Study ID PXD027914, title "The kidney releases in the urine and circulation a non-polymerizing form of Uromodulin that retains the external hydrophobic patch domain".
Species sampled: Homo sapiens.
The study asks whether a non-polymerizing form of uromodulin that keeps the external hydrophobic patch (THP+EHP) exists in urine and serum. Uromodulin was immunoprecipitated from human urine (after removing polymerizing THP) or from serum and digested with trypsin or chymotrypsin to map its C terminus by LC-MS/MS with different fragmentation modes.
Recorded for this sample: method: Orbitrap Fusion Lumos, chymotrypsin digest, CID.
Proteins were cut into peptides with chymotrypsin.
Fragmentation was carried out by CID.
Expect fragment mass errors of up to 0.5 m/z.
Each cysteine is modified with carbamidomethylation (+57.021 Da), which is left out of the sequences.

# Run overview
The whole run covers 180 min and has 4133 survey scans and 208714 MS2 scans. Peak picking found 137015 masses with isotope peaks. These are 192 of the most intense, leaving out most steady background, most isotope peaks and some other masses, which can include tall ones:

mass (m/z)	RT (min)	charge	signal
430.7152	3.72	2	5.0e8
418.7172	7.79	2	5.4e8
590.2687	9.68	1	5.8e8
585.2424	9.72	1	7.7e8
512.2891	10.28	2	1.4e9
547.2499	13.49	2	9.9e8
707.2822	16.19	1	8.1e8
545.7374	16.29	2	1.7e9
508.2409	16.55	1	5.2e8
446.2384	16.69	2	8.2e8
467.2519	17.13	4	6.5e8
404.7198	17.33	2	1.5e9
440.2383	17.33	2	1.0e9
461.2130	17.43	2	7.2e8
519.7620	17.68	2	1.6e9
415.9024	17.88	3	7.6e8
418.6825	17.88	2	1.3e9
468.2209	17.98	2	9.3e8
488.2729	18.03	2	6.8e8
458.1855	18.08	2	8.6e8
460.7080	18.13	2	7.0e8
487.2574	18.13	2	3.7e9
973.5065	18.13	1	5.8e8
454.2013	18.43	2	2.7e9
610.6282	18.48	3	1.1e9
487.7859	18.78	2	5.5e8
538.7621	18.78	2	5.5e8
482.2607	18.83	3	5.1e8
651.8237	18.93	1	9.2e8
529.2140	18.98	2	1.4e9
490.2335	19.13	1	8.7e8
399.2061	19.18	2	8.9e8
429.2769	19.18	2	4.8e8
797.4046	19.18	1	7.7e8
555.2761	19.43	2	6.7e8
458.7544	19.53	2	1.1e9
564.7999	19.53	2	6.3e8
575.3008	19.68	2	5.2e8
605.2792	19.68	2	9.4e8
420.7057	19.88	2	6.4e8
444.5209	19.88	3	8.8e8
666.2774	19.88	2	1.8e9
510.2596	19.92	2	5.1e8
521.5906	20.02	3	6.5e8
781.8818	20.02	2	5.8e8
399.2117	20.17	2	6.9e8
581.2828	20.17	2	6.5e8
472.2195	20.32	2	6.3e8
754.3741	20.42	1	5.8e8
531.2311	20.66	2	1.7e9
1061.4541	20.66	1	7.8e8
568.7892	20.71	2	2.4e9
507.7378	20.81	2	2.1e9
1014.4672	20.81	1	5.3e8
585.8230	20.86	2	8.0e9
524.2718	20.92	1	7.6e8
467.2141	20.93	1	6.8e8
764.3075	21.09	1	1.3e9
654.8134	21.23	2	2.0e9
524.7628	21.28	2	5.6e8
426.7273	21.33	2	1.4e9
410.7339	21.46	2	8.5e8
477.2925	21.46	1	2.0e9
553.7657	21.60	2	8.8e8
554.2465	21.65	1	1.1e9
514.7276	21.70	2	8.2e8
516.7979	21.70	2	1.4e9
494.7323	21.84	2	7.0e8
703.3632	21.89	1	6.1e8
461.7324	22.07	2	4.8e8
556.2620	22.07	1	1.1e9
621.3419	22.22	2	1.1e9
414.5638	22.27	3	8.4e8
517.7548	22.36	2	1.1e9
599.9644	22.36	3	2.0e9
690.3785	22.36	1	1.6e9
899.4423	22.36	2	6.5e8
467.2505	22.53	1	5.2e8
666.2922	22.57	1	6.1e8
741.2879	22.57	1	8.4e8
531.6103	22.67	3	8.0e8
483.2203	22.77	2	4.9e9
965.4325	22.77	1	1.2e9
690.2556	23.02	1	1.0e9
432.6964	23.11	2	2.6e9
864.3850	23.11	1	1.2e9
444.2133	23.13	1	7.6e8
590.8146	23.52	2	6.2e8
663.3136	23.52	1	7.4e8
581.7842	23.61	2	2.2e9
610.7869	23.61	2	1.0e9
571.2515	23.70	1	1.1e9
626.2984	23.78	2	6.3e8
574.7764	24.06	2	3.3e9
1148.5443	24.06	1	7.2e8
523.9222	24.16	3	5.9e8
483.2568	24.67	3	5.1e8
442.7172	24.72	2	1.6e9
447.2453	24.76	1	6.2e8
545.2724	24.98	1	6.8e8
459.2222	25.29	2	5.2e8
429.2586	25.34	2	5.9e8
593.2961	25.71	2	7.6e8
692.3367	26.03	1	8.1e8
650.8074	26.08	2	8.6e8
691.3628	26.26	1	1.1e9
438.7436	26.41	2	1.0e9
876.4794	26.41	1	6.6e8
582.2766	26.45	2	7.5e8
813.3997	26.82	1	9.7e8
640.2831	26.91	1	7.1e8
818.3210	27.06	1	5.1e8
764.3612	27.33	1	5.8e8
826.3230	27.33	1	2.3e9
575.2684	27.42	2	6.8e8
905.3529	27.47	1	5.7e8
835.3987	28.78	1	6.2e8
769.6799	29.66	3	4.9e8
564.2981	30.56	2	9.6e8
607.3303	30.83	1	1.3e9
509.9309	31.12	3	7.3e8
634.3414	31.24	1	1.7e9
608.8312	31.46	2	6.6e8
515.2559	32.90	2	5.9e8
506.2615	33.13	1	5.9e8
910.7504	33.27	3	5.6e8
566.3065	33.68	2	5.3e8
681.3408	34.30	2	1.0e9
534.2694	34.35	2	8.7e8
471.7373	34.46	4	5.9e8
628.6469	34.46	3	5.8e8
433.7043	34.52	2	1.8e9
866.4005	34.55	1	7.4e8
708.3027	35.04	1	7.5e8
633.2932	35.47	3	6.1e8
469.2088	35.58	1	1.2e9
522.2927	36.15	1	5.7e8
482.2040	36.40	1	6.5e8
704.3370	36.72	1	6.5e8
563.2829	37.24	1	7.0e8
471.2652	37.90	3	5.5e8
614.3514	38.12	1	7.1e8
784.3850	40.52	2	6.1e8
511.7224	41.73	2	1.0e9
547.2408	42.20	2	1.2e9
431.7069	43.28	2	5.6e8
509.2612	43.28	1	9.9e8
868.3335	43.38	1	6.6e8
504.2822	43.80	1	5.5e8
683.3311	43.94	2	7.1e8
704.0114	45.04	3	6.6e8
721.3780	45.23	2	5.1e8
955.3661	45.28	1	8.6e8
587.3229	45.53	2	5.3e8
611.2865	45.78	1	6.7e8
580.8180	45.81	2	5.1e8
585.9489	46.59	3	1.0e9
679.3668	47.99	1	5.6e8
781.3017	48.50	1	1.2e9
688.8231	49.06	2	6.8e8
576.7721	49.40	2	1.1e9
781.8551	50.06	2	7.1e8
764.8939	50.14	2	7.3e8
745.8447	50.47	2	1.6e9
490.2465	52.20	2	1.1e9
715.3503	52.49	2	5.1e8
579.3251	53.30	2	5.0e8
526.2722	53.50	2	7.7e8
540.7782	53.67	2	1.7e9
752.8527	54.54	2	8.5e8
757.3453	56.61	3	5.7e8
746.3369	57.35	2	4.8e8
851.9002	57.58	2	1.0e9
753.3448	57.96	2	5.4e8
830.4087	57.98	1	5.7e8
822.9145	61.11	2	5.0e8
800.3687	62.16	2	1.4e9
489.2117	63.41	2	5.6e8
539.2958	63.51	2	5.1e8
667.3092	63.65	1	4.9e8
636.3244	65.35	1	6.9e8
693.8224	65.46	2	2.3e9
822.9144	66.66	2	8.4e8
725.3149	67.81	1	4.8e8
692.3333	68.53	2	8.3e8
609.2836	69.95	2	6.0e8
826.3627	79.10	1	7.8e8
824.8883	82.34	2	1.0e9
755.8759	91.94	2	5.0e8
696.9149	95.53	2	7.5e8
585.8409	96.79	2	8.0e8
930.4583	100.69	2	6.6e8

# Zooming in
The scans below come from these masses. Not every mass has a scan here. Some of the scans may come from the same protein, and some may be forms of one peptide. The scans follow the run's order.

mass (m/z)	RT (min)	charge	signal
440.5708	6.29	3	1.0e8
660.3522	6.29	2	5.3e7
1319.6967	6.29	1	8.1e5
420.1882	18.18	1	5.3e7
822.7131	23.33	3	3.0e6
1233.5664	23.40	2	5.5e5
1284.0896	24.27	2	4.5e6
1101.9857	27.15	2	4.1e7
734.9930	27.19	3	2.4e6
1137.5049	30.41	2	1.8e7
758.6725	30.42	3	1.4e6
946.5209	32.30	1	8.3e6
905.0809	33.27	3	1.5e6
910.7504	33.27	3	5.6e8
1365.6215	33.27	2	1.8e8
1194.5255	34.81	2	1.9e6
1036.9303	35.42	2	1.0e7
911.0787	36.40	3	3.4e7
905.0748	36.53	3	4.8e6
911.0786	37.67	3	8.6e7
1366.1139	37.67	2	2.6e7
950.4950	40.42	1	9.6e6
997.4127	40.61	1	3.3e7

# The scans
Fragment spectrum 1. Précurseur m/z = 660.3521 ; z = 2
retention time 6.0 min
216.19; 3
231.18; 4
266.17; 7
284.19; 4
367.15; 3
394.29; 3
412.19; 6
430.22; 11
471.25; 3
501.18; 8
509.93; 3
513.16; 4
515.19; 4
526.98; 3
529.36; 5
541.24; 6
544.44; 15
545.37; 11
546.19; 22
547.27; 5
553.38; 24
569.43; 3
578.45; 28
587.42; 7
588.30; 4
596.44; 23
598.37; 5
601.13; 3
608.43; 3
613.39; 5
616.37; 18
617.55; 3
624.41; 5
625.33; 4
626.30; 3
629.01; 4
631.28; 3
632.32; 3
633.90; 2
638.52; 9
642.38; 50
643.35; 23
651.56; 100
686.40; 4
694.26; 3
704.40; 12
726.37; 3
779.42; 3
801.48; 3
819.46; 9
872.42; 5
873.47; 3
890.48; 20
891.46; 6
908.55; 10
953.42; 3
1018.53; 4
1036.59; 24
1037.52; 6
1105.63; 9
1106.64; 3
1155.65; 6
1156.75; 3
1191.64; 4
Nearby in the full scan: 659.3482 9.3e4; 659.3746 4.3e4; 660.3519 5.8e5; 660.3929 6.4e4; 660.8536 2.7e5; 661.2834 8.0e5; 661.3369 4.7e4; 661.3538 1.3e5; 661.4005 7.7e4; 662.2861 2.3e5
Match: TLSKADYEKHK 99%
Ion assignments: y2-H2O = 266.17, y3-H2O = 394.29, b4 = 430.22, y4 = 541.24, y9-H2O^2 = 544.44, y9^2 = 553.38, b10-H2O^2 = 578.45, b6-H2O = 598.37, b6 = 616.37, b6 isotope = 617.55, prec-H2O^2 = 651.56, y5-H2O = 686.40, y5 = 704.40, b7 = 779.42, y6-H2O = 801.48, y6 = 819.46, y7-H2O = 872.42, y7 = 890.48, b8 = 908.55, b9 = 1036.59, b9 isotope = 1037.52, y9 = 1105.63, y9 isotope = 1106.64, b10-H2O = 1155.65

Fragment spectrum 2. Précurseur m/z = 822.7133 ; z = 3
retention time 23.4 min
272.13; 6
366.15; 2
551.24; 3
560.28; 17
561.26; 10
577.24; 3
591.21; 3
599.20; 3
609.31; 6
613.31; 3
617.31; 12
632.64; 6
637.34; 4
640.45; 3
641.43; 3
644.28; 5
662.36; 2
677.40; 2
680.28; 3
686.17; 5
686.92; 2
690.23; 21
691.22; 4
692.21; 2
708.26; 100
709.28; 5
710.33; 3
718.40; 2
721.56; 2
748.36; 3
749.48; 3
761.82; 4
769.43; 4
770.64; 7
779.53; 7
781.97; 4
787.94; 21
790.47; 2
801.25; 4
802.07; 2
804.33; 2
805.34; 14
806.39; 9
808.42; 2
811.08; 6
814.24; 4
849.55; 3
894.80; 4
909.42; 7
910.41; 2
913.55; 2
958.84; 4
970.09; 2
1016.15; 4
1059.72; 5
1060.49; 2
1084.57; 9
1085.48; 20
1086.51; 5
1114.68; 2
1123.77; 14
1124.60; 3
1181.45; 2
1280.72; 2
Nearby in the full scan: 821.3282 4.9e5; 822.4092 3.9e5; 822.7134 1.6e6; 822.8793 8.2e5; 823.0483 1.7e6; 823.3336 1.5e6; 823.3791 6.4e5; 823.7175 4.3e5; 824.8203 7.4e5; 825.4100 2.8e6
Match: KVDNALQSGNSQESVTEQDSKDS 99%
Ion assignments: y5 = 551.24, b6 = 641.43, b7 = 769.43, b15^2 = 779.53, b22^3 = 787.94, y7 = 808.42, y16^2 = 849.55, y8 = 909.42, y8 isotope = 910.41, b19^2 = 1016.15, b20^2 = 1059.72, b21^2 = 1123.77

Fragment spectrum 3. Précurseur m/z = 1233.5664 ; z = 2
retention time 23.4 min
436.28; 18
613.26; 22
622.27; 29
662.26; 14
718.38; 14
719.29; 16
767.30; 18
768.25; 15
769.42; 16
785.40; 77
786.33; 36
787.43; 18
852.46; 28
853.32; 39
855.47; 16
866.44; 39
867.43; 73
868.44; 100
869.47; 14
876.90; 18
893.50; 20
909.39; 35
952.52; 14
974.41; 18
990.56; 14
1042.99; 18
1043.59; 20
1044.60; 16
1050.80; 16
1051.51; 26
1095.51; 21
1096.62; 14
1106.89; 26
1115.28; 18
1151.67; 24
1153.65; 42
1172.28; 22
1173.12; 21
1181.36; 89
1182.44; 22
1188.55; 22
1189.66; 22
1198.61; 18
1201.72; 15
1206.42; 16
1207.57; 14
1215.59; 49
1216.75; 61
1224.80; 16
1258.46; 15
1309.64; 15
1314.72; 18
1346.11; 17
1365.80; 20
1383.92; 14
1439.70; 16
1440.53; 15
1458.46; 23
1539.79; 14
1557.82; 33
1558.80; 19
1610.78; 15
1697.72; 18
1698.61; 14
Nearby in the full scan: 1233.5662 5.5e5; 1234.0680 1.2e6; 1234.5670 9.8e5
Match: KVDNALQSGNSQESVTEQDSKDS 90%
Ion assignments: y4 = 436.28, y6-NH3 = 662.26, b7 = 769.42, y8 = 909.39, y10 = 1095.51, b22^2 = 1181.36, prec-H2O^2 = 1224.80, y13 = 1439.70, y13 isotope = 1440.53, b15-H2O = 1539.79, b15 = 1557.82, b15 isotope = 1558.80, y15 = 1610.78, y16 = 1697.72, y16 isotope = 1698.61

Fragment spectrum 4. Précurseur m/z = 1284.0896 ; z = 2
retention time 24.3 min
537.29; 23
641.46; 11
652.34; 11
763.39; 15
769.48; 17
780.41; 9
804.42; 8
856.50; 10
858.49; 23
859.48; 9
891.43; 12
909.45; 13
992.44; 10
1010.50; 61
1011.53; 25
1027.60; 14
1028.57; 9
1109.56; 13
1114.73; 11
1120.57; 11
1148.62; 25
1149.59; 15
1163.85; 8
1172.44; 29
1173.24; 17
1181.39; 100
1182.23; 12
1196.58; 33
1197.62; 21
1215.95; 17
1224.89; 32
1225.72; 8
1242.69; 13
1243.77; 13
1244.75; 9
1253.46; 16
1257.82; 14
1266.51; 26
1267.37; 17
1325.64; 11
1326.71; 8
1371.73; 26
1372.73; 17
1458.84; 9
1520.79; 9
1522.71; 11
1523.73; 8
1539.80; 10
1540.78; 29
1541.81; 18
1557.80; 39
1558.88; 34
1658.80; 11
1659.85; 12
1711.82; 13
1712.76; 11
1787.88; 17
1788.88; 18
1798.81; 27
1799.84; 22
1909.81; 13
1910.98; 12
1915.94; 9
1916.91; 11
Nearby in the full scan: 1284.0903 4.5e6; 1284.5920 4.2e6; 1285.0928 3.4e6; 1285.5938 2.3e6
Relative to scan 3, this peptide measures about 101.05 Da heavier. Shared peaks include scan 3's b7, b15 and b22^2. Shifted by that mass: scan 3's y4 to 537.29 (y5 here), y8 to 1010.50 (y9 here), y10 to 1196.58 (y11 here), y15 to 1711.82 (y16 here), y16 to 1798.81 (y17 here).
Match: KVDNALQSGNSQESVTEQDSKDST 99%
Ion assignments: y5 = 537.29, b6 = 641.46, y6 = 652.34, y7-NH3 = 763.39, b7 = 769.48, y7 = 780.41, b8 = 856.50, y8-H2O = 891.43, y8 = 909.45, y9-H2O = 992.44, y9 = 1010.50, y9 isotope = 1011.53, b10 = 1027.60, b10 isotope = 1028.57, y10 = 1109.56, b11 or b21-H2O^2 = 1114.73, b22^2 = 1181.39, y11 = 1196.58, y11 isotope = 1197.62, b23^2 = 1224.89, b12 = 1242.69, y12 = 1325.64, y12 isotope = 1326.71, b13 = 1371.73, b13 isotope = 1372.73, b14 = 1458.84, y14-H2O = 1522.71, b15-H2O = 1539.80, y14 or b15-NH3 = 1540.78, b15 = 1557.80, b15 isotope = 1558.88, b16 = 1658.80, b16 isotope = 1659.85, y16 = 1711.82, y16 isotope = 1712.76, b17 = 1787.88, b17 isotope = 1788.88, y17 = 1798.81, y17 isotope = 1799.84, y18-NH3 = 1909.81, y18-NH3 isotope = 1910.98, b18 = 1915.94, b18 isotope = 1916.91

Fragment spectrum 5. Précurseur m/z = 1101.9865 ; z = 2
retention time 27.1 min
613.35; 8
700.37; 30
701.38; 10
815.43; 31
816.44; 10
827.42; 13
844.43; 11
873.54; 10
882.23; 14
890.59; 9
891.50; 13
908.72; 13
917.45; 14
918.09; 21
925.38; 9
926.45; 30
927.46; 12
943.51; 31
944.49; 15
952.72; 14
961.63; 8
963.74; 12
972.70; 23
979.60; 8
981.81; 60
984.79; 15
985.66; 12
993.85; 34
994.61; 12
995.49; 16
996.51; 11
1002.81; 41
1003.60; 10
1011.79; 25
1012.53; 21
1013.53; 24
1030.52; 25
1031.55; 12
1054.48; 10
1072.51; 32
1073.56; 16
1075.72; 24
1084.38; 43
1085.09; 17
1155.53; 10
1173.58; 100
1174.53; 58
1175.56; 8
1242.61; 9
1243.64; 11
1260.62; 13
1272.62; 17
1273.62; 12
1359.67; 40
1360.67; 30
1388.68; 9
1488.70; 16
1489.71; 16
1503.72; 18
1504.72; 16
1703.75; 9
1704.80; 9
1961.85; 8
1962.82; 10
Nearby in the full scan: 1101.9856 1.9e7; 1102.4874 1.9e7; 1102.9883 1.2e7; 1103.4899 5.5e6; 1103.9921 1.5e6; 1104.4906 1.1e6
Match: LQSGNSQESVTEQDSKDSTY 99%
Ion assignments: y5 = 613.35, y6 = 700.37, y6 isotope = 701.38, y7 = 815.43, b8-NH3 = 827.42, b8 = 844.43, b17^2 = 917.45, y8-H2O = 925.38, y8-NH3 = 926.45, y8-NH3 isotope = 927.46, y8 = 943.51, y8 isotope = 944.49, y18^2 = 981.81, b10-H2O = 1012.53, b10-NH3 = 1013.53, b10 = 1030.52, b10 isotope = 1031.55, y9-H2O = 1054.48, y9 = 1072.51, y9 isotope = 1073.56, y10-H2O = 1155.53, y10 = 1173.58, y10 isotope = 1174.53, b12-H2O = 1242.61, b12-NH3 = 1243.64, b12 = 1260.62, y11 = 1272.62, y11 isotope = 1273.62, y12 = 1359.67, y12 isotope = 1360.67, b13 = 1388.68, y13 = 1488.70, y13 isotope = 1489.71, b14 = 1503.72, b14 isotope = 1504.72, y15 = 1703.75, y15 isotope = 1704.80, y18 = 1961.85, y18 isotope = 1962.82

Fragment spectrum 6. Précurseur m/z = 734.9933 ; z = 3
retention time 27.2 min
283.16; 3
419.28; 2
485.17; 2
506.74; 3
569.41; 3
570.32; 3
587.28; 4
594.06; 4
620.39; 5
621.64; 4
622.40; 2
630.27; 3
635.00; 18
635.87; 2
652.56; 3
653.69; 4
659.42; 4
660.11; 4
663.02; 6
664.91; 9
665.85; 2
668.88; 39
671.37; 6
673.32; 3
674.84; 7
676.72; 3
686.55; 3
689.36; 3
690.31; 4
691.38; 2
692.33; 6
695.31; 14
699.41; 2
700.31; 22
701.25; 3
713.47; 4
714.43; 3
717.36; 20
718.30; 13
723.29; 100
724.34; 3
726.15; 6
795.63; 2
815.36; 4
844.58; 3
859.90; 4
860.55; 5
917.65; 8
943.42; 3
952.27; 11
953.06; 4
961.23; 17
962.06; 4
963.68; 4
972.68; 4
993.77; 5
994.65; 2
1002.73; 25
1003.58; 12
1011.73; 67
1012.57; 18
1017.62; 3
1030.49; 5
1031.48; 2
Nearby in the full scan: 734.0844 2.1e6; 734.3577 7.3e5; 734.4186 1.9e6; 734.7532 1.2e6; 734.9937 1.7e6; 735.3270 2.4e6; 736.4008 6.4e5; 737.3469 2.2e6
Same neutral mass as scan 5, at another charge and at about the same time. The peaks in common include that scan's b10, y6, y7 and y8.
Match: LQSGNSQESVTEQDSKDSTY 99%
Ion assignments: y2 = 283.16, y4 = 485.17, b13^2 = 695.31, y6 = 700.31, y6 isotope = 701.25, y7 = 815.36, b16^2 = 859.90, y8 = 943.42, b18-H2O^2 or b18-NH3^2 = 952.27, b18^2 = 961.23, b19-H2O^2 = 1002.73, b19^2 = 1011.73, b10 = 1030.49, b10 isotope = 1031.48

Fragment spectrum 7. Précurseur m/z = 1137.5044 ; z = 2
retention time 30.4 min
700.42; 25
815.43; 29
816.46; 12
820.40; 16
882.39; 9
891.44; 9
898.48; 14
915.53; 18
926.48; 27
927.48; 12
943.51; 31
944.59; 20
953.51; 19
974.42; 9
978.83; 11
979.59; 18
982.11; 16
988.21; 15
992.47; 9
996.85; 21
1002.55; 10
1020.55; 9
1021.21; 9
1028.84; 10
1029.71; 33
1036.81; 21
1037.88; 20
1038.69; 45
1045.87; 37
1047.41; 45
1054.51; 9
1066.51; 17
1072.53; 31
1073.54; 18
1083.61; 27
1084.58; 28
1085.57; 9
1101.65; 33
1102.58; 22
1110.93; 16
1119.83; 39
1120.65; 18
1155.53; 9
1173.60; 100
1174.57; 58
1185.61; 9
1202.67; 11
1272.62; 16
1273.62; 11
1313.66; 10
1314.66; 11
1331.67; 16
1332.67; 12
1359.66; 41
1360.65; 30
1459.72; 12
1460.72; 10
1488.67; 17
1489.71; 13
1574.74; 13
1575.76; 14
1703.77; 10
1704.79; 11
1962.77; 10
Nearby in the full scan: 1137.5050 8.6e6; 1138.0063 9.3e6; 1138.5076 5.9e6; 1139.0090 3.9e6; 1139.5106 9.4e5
Compared with scan 5, this peptide measures about 71.04 Da heavier. Recurring here: scan 5's y7, y8, y9, y10, y11, y12, y13 and y15. Shifted by that mass: that scan's b8 to 915.53 (b9 here), b10 to 1101.65 (b11 here), b12 to 1331.67 (b13 here), b13 to 1459.72 (b14 here), b14 to 1574.74 (b15 here).
Match: ALQSGNSQESVTEQDSKDSTY 99%
Ion assignments: y6 = 700.42, y7 = 815.43, y7 isotope = 816.46, b9-NH3 = 898.48, b9 = 915.53, y8-NH3 = 926.48, y8-NH3 isotope = 927.48, y8 = 943.51, y8 isotope = 944.59, b10 = 1002.55, y19^2 = 1045.87, b20^2 = 1047.41, y9-H2O = 1054.51, y9 = 1072.53, y9 isotope = 1073.54, b11-H2O = 1083.61, b11-NH3 = 1084.58, b11-NH3 isotope = 1085.57, b11 = 1101.65, b11 isotope = 1102.58, y10-H2O = 1155.53, y10 = 1173.60, y10 isotope = 1174.57, b12-NH3 = 1185.61, b12 = 1202.67, y11 = 1272.62, y11 isotope = 1273.62, b13-H2O = 1313.66, b13-NH3 = 1314.66, b13 = 1331.67, b13 isotope = 1332.67, y12 = 1359.66, y12 isotope = 1360.65, b14 = 1459.72, b14 isotope = 1460.72, y13 = 1488.67, y13 isotope = 1489.71, b15 = 1574.74, b15 isotope = 1575.76, y15 = 1703.77, y15 isotope = 1704.79

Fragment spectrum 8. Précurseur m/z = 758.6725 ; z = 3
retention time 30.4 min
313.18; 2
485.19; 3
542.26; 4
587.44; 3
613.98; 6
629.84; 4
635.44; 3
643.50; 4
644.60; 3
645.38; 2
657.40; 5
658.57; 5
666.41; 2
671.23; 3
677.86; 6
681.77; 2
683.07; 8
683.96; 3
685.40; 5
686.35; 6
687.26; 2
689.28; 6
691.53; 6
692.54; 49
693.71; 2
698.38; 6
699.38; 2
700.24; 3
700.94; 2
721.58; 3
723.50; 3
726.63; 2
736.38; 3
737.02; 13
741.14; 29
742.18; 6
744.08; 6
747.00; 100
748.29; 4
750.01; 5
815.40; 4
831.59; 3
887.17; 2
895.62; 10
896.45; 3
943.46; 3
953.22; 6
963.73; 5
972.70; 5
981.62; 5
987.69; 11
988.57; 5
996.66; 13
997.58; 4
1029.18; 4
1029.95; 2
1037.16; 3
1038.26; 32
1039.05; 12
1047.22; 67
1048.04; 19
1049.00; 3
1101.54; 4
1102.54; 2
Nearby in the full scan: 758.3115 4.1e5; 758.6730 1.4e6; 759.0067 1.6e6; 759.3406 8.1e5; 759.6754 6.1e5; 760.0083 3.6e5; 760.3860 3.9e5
The same neutral mass as scan 7, at another charge and at about the same time. The peaks in common include that scan's b11, b20^2, y6, y7 and y8.
Match: ALQSGNSQESVTEQDSKDSTY 99%
Ion assignments: b3 = 313.18, y4 = 485.19, y10^2 = 587.44, y6 = 700.24, y7 = 815.40, b17^2 = 895.62, y8 = 943.46, b19-H2O^2 = 987.69, b19^2 = 996.66, b20-H2O^2 = 1038.26, b20^2 = 1047.22, b11 = 1101.54, b11 isotope = 1102.54

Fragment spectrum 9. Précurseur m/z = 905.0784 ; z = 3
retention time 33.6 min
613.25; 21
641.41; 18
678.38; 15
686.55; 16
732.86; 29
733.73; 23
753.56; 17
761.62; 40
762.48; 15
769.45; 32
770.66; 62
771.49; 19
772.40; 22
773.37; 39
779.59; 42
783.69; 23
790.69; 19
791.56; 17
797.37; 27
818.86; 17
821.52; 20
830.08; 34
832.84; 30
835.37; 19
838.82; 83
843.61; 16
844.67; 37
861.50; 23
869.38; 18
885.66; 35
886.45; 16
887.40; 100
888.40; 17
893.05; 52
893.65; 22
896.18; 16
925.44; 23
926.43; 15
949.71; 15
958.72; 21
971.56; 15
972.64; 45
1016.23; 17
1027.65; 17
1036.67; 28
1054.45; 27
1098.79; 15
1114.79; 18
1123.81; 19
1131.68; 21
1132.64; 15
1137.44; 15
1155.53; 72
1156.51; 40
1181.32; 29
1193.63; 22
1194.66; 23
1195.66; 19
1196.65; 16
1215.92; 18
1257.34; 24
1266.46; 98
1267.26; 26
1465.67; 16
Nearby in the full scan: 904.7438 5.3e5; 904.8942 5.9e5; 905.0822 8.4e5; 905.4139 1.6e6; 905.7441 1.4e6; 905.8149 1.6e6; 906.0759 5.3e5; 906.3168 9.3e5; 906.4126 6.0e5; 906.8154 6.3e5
Match: no peptide assigned

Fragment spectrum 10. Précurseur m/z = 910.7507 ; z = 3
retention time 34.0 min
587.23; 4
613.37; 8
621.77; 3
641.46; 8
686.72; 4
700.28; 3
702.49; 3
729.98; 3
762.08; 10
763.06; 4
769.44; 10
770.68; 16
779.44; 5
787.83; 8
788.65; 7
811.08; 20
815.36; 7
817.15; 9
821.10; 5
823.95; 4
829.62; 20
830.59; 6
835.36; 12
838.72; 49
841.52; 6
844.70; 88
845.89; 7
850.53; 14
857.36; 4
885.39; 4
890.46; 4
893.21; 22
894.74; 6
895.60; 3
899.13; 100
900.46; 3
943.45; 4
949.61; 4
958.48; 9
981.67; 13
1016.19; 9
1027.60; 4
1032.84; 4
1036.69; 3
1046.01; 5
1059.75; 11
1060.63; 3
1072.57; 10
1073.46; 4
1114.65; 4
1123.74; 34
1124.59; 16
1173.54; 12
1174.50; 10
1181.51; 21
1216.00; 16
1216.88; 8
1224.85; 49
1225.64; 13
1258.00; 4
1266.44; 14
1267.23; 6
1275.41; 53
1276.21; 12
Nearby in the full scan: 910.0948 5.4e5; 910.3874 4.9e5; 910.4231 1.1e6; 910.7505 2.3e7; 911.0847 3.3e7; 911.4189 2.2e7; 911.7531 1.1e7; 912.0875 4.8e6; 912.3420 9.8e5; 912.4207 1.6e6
Relative to scan 4, the neutral mass is about 163.07 Da heavier. The peaks in common include scan 4's b6, b7, b10, b22^2 and b23^2. Shifted by that mass: scan 4's y5 to 700.28 (y6 here), y6 to 815.36 (y7 here), y7 to 943.45 (y8 here), y8 to 1072.57 (y9 here), y9 to 1173.54 (y10 here).
Match: KVDNALQSGNSQESVTEQDSKDSTY 99%
Ion assignments: b6 = 641.46, y6 = 700.28, b14^2 = 729.98, b7 = 769.44, b15-H2O^2 = 770.68, b15^2 = 779.44, b22^3 = 787.83, y7 = 815.36, b24^3 = 850.53, y8 = 943.45, b18^2 = 958.48, y18^2 = 981.67, b19^2 = 1016.19, b10 = 1027.60, b20^2 = 1059.75, y9 = 1072.57, y9 isotope = 1073.46, b21^2 = 1123.74, y10 = 1173.54, y10 isotope = 1174.50, b22^2 = 1181.51, b23^2 = 1224.85, b24^2 = 1275.41

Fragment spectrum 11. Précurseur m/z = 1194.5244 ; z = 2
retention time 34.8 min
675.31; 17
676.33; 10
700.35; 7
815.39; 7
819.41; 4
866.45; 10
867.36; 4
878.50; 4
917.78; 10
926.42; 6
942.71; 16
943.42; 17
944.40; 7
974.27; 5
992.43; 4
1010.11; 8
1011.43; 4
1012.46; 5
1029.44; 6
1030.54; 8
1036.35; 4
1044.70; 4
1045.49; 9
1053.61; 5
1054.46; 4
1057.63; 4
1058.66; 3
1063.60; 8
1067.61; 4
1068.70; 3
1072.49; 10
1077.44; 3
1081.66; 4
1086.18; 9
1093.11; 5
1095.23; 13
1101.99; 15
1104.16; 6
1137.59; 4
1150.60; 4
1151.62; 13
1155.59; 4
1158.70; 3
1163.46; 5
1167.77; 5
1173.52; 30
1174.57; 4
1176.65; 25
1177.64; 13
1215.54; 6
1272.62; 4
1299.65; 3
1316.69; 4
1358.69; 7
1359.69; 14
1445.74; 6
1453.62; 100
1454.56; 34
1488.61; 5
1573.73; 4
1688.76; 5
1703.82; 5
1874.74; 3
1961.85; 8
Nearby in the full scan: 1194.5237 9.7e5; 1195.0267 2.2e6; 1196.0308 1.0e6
Relative to scan 8, the neutral mass is about 114.04 Da heavier. The peaks in common include that scan's y6, y7 and y8. Moved by the same mass: scan 8's b11 to 1215.54 (b12 here).
Match: NALQSGNSQESVTEQDSKDSTY 99%
Ion assignments: y6 = 700.35, y7 = 815.39, y8-NH3 = 926.42, y8 = 943.42, y8 isotope = 944.40, b10-H2O = 1011.43, b10-NH3 = 1012.46, b10 = 1029.44, y19^2 = 1045.49, y9 = 1072.49, b21-H2O^2 = 1095.23, y20^2 = 1101.99, y21^2 = 1137.59, y10-H2O = 1155.59, y10 = 1173.52, y10 isotope = 1174.57, b12 = 1215.54, y11 = 1272.62, b13-NH3 = 1299.65, b13 = 1316.69, y12 = 1359.69, b14 = 1445.74, y13 = 1488.61, b15 = 1573.73, b16 = 1688.76, y15 = 1703.82, y17 = 1874.74, y18 = 1961.85

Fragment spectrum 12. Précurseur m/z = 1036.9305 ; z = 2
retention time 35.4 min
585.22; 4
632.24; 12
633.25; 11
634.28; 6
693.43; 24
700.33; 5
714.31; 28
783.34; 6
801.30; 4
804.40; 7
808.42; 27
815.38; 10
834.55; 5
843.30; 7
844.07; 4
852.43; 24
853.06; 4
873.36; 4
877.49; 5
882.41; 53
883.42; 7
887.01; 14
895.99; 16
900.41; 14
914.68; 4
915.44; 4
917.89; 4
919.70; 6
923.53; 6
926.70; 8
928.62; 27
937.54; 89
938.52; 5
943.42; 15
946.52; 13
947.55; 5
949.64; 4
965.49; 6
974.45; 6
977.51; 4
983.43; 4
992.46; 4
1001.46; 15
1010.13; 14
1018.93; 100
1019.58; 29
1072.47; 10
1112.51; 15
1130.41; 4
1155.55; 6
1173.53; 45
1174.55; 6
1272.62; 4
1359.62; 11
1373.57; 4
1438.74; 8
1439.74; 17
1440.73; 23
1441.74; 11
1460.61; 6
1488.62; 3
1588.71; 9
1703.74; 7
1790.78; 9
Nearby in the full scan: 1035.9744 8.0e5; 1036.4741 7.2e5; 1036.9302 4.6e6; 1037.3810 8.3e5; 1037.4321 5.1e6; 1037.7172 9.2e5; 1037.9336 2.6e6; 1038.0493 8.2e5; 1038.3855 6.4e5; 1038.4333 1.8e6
Against scan 6, this peptide measures about 130.11 Da lighter. The peaks in common include scan 6's y6, y7 and y8. Shifted by that mass, divided by the ion's charge: that scan's b10 to 900.41 (b9 here), b18^2 to 895.99 (b17^2 here), b19^2 to 946.52 (b18^2 here).
Match: [Gln->pyro-Glu]-QSGNSQESVTEQDSKDSTY 99%
Ion assignments: b6 = 585.22, y6 = 700.33, b7 = 714.31, b8-H2O = 783.34, b8 = 801.30, y7 = 815.38, y15^2 or b16^2 = 852.43, b9-H2O = 882.41, b17^2 = 895.99, b9 = 900.41, b18-H2O^2 or y17^2 = 937.54, y8 = 943.42, b18^2 = 946.52, b10-H2O = 983.43, b10 = 1001.46, y9 = 1072.47, b11-H2O = 1112.51, b11 = 1130.41, y10-H2O = 1155.55, y10 = 1173.53, y10 isotope = 1174.55, y11 = 1272.62, y12 = 1359.62, b13 = 1373.57, b14 = 1460.61, y13 = 1488.62, b15 = 1588.71, b17 = 1790.78

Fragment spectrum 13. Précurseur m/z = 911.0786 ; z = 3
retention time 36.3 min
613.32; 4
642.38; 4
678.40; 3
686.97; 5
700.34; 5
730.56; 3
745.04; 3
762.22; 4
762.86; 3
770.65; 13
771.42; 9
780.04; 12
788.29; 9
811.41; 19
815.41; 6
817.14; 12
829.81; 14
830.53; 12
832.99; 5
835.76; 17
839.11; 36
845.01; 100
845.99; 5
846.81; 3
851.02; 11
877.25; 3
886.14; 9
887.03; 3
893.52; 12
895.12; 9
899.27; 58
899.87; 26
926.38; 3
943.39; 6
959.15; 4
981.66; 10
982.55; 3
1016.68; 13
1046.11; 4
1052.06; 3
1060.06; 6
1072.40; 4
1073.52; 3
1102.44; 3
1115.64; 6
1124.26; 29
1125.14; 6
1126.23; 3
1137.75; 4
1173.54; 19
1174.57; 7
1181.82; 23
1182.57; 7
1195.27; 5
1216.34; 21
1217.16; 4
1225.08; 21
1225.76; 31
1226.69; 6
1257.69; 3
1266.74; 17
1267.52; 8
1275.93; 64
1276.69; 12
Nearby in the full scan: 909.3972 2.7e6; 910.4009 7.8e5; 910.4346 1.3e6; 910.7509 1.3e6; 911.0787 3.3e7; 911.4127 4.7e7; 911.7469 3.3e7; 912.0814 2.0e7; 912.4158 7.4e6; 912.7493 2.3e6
Compared with scan 10, the neutral mass is about 0.98 Da heavier. Shared peaks include that scan's b23^2, b24^3, y6, y7, y8, y9, y10 and y18^2.
Match: KVDN[Deamidated]ALQSGNSQESVTEQDSKDSTY 55%; alternatively KVDNALQSGN[Deamidated]SQESVTEQDSKDSTY 20%; alternatively KVDNALQ[Deamidated]SGNSQESVTEQDSKDSTY 10%
Too few site-determining ions to place the modification firmly.
Ion assignments for the leading candidate: y5 = 613.32, b6 = 642.38, b13^2 = 686.97, y6 = 700.34, b14^2 = 730.56, y13^2 = 745.04, b15^2 = 780.04, b22^3 = 788.29, y7 = 815.41, b23^3 = 817.14, b16^2 = 830.53, b24^3 = 851.02, b17-H2O^2 = 886.14, b17^2 = 895.12, y8-NH3 = 926.38, y8 = 943.39, b18^2 = 959.15, y18^2 = 981.66, b19^2 = 1016.68, b20^2 = 1060.06, y9 = 1072.40, y9 isotope = 1073.52, b21^2 = 1124.26, y21^2 = 1137.75, y10 = 1173.54, y10 isotope = 1174.57, b22^2 = 1181.82, b23^2 = 1225.08, b24-H2O^2 = 1266.74, b24^2 = 1275.93

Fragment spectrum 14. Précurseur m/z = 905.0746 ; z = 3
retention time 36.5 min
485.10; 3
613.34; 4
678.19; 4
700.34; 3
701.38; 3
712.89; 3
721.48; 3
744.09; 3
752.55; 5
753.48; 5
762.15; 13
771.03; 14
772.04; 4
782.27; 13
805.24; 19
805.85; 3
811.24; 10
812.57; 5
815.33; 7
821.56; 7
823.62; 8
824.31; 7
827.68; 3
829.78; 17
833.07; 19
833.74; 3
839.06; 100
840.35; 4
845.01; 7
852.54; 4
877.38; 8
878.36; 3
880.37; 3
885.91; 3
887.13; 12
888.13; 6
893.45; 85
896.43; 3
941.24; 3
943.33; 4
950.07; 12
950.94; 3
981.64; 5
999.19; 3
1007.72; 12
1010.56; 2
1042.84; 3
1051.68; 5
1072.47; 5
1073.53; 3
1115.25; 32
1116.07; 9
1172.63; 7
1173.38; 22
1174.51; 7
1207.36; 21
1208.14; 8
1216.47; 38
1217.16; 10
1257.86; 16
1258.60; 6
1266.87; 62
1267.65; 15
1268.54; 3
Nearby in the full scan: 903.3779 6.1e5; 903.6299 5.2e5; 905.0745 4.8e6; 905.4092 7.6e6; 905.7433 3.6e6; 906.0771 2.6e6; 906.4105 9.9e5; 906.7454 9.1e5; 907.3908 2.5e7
Match: KVDN[Ammonia-loss]ALQSGNSQESVTEQDSKDSTY 50%; alternatively KVDNALQ[Ammonia-loss]SGNSQESVTEQDSKDSTY 20%; alternatively something else 30%
Too few site-determining ions to place the modification firmly.
Ion assignments for the leading candidate: y4 = 485.10, y6 = 700.34, b14^2 = 721.48, b7 = 752.55, b15-H2O^2 = 762.15, b15^2 = 771.03, b22^3 = 782.27, b23^3 = 811.24, y7 = 815.33, y15^2 = 852.54, b17-NH3^2 or b17-H2O^2 = 877.38, b17^2 = 885.91, b9 = 896.43, y8 = 943.33, b18^2 = 950.07, y18^2 = 981.64, b19^2 = 1007.72, b10 = 1010.56, y9 = 1072.47, y9 isotope = 1073.53, b21^2 = 1115.25, b22^2 = 1172.63, y10 = 1173.38, y10 isotope = 1174.51, b23^2 = 1216.47, b24-H2O^2 = 1257.86, b24^2 = 1266.87

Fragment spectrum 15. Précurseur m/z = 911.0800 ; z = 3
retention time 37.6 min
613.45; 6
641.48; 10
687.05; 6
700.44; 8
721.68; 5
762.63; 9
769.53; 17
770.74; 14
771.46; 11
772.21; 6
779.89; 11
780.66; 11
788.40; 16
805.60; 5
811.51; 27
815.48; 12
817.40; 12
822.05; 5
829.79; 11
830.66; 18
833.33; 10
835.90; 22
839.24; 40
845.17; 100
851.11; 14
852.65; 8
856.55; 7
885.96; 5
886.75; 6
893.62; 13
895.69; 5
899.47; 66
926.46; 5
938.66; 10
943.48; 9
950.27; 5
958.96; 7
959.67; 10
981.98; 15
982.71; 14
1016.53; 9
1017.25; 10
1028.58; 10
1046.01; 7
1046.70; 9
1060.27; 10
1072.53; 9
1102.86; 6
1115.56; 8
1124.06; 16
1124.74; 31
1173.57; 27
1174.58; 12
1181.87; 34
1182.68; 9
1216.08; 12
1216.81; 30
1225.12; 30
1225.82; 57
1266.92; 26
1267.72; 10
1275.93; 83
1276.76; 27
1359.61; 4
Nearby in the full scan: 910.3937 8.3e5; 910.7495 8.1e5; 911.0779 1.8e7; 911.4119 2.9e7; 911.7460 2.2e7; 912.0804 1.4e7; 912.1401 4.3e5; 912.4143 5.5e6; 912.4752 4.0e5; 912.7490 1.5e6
Against scan 10, the neutral mass is about 0.99 Da heavier. Shared peaks include that scan's b22^2, b23^2, y6, y7, y8, y9, y10 and y18^2.
Match: KVDNALQSGN[Deamidated]SQESVTEQDSKDSTY 95%
Ion assignments: b6 = 641.48, b13^2 = 687.05, y6 = 700.44, b7 = 769.53, b15^2 = 779.89, y7 = 815.48, b16^2 = 830.66, y15^2 = 852.65, b8 = 856.55, b17-H2O^2 = 885.96, y8-NH3 = 926.46, y17^2 = 938.66, y8 = 943.48, b18^2 = 958.96, y18^2 = 981.98, b19^2 = 1016.53, b10 = 1028.58, y19^2 = 1046.01, b20^2 = 1060.27, y9 = 1072.53, y20^2 = 1102.86, b11 = 1115.56, b21^2 = 1124.06, y10 = 1173.57, y10 isotope = 1174.58, b22^2 = 1181.87, b23-H2O^2 = 1216.08, b23^2 = 1225.12, b24^2 = 1275.93, y12 = 1359.61

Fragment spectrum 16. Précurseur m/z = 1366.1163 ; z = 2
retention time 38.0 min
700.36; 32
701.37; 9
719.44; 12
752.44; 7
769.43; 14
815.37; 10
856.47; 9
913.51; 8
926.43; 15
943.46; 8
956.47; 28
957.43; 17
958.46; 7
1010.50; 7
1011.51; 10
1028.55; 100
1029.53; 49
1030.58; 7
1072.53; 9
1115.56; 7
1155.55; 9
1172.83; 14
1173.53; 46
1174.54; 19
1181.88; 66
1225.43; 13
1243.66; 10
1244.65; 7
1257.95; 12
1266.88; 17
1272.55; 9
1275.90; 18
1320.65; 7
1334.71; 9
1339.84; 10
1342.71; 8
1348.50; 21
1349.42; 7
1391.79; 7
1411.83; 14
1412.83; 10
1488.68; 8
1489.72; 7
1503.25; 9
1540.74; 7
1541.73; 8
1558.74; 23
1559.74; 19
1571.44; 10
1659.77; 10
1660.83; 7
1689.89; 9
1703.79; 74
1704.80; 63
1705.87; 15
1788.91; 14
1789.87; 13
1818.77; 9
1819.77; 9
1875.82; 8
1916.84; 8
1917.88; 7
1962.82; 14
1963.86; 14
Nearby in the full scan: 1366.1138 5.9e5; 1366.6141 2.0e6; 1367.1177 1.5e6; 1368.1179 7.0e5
The same neutral mass as scan 15, in a different charge state and at about the same time. Recurring here: that scan's b10, b11, b22^2, y6, y7, y8, y9 and y10.
Match: KVDNALQSGN[Deamidated]SQESVTEQDSKDSTY 99%
Ion assignments: y6 = 700.36, y6 isotope = 701.37, b7-NH3 = 752.44, b7 = 769.43, y7 = 815.37, b8 = 856.47, b9 = 913.51, y8-NH3 = 926.43, y8 = 943.46, b10-H2O = 1010.50, b10-NH3 = 1011.51, b10 = 1028.55, b10 isotope = 1029.53, y9 = 1072.53, b11 = 1115.56, y10-H2O = 1155.55, y10 = 1173.53, y10 isotope = 1174.54, b22^2 = 1181.88, b12 = 1243.66, b12 isotope = 1244.65, y11 = 1272.55, y13 = 1488.68, y13 isotope = 1489.72, b15-H2O = 1540.74, b15-NH3 = 1541.73, b15 = 1558.74, b15 isotope = 1559.74, b16 = 1659.77, b16 isotope = 1660.83, y15 = 1703.79, y15 isotope = 1704.80, b17 = 1788.91, b17 isotope = 1789.87, y16 = 1818.77, y16 isotope = 1819.77, y17 = 1875.82, b18 = 1916.84, b18 isotope = 1917.88, y18 = 1962.82, y18 isotope = 1963.86

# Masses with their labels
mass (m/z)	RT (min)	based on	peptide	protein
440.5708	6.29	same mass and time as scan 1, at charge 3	TLSKADYEKHK	Immunoglobulin kappa light chain (P0DOX7) (or a close relative)
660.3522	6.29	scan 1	TLSKADYEKHK	Immunoglobulin kappa light chain (P0DOX7) (or a close relative)
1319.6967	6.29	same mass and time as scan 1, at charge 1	TLSKADYEKHK	Immunoglobulin kappa light chain (P0DOX7) (or a close relative)
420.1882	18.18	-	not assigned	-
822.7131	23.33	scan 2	KVDNALQSGNSQESVTEQDSKDS	Immunoglobulin kappa light chain (P0DOX7) (or a close relative)
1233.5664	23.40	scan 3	KVDNALQSGNSQESVTEQDSKDS	Immunoglobulin kappa light chain (P0DOX7) (or a close relative)
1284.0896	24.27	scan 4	KVDNALQSGNSQESVTEQDSKDST	Immunoglobulin kappa light chain (P0DOX7) (or a close relative)
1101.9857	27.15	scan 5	LQSGNSQESVTEQDSKDSTY	Immunoglobulin kappa light chain (P0DOX7) (or a close relative)
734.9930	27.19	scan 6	LQSGNSQESVTEQDSKDSTY	Immunoglobulin kappa light chain (P0DOX7) (or a close relative)
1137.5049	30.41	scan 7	ALQSGNSQESVTEQDSKDSTY	Immunoglobulin kappa light chain (P0DOX7) (or a close relative)
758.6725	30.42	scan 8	ALQSGNSQESVTEQDSKDSTY	Immunoglobulin kappa light chain (P0DOX7) (or a close relative)
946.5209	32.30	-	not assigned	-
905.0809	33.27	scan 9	not assigned	-
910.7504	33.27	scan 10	KVDNALQSGNSQESVTEQDSKDSTY	Immunoglobulin kappa light chain (P0DOX7) (or a close relative)
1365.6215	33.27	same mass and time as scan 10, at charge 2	KVDNALQSGNSQESVTEQDSKDSTY	Immunoglobulin kappa light chain (P0DOX7) (or a close relative)
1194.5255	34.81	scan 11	NALQSGNSQESVTEQDSKDSTY	Immunoglobulin kappa light chain (P0DOX7) (or a close relative)
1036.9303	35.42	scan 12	[Gln->pyro-Glu]-QSGNSQESVTEQDSKDSTY	Immunoglobulin kappa light chain (P0DOX7) (or a close relative)
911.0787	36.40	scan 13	KVDN[Deamidated]ALQSGNSQESVTEQDSKDSTY (site uncertain)	Immunoglobulin kappa light chain (P0DOX7) (or a close relative)
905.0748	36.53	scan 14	KVDN[Ammonia-loss]ALQSGNSQESVTEQDSKDSTY (only a guess)	Immunoglobulin kappa light chain (P0DOX7) (or a close relative), if the peptide is right
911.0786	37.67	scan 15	KVDNALQSGN[Deamidated]SQESVTEQDSKDSTY	Immunoglobulin kappa light chain (P0DOX7) (or a close relative)
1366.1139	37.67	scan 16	KVDNALQSGN[Deamidated]SQESVTEQDSKDSTY	Immunoglobulin kappa light chain (P0DOX7) (or a close relative)
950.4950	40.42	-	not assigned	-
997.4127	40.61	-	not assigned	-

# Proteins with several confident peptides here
- Scans 1, 2, 3, 4, 5, 6, 7, 8, 10, 11, 12, 13, 15 and 16: 8 peptides of Immunoglobulin kappa light chain (P0DOX7). These scans cover residues 149-173 and 180-190 of its 214 residues. Each could also come from a close relative. Scan 14 may belong here too.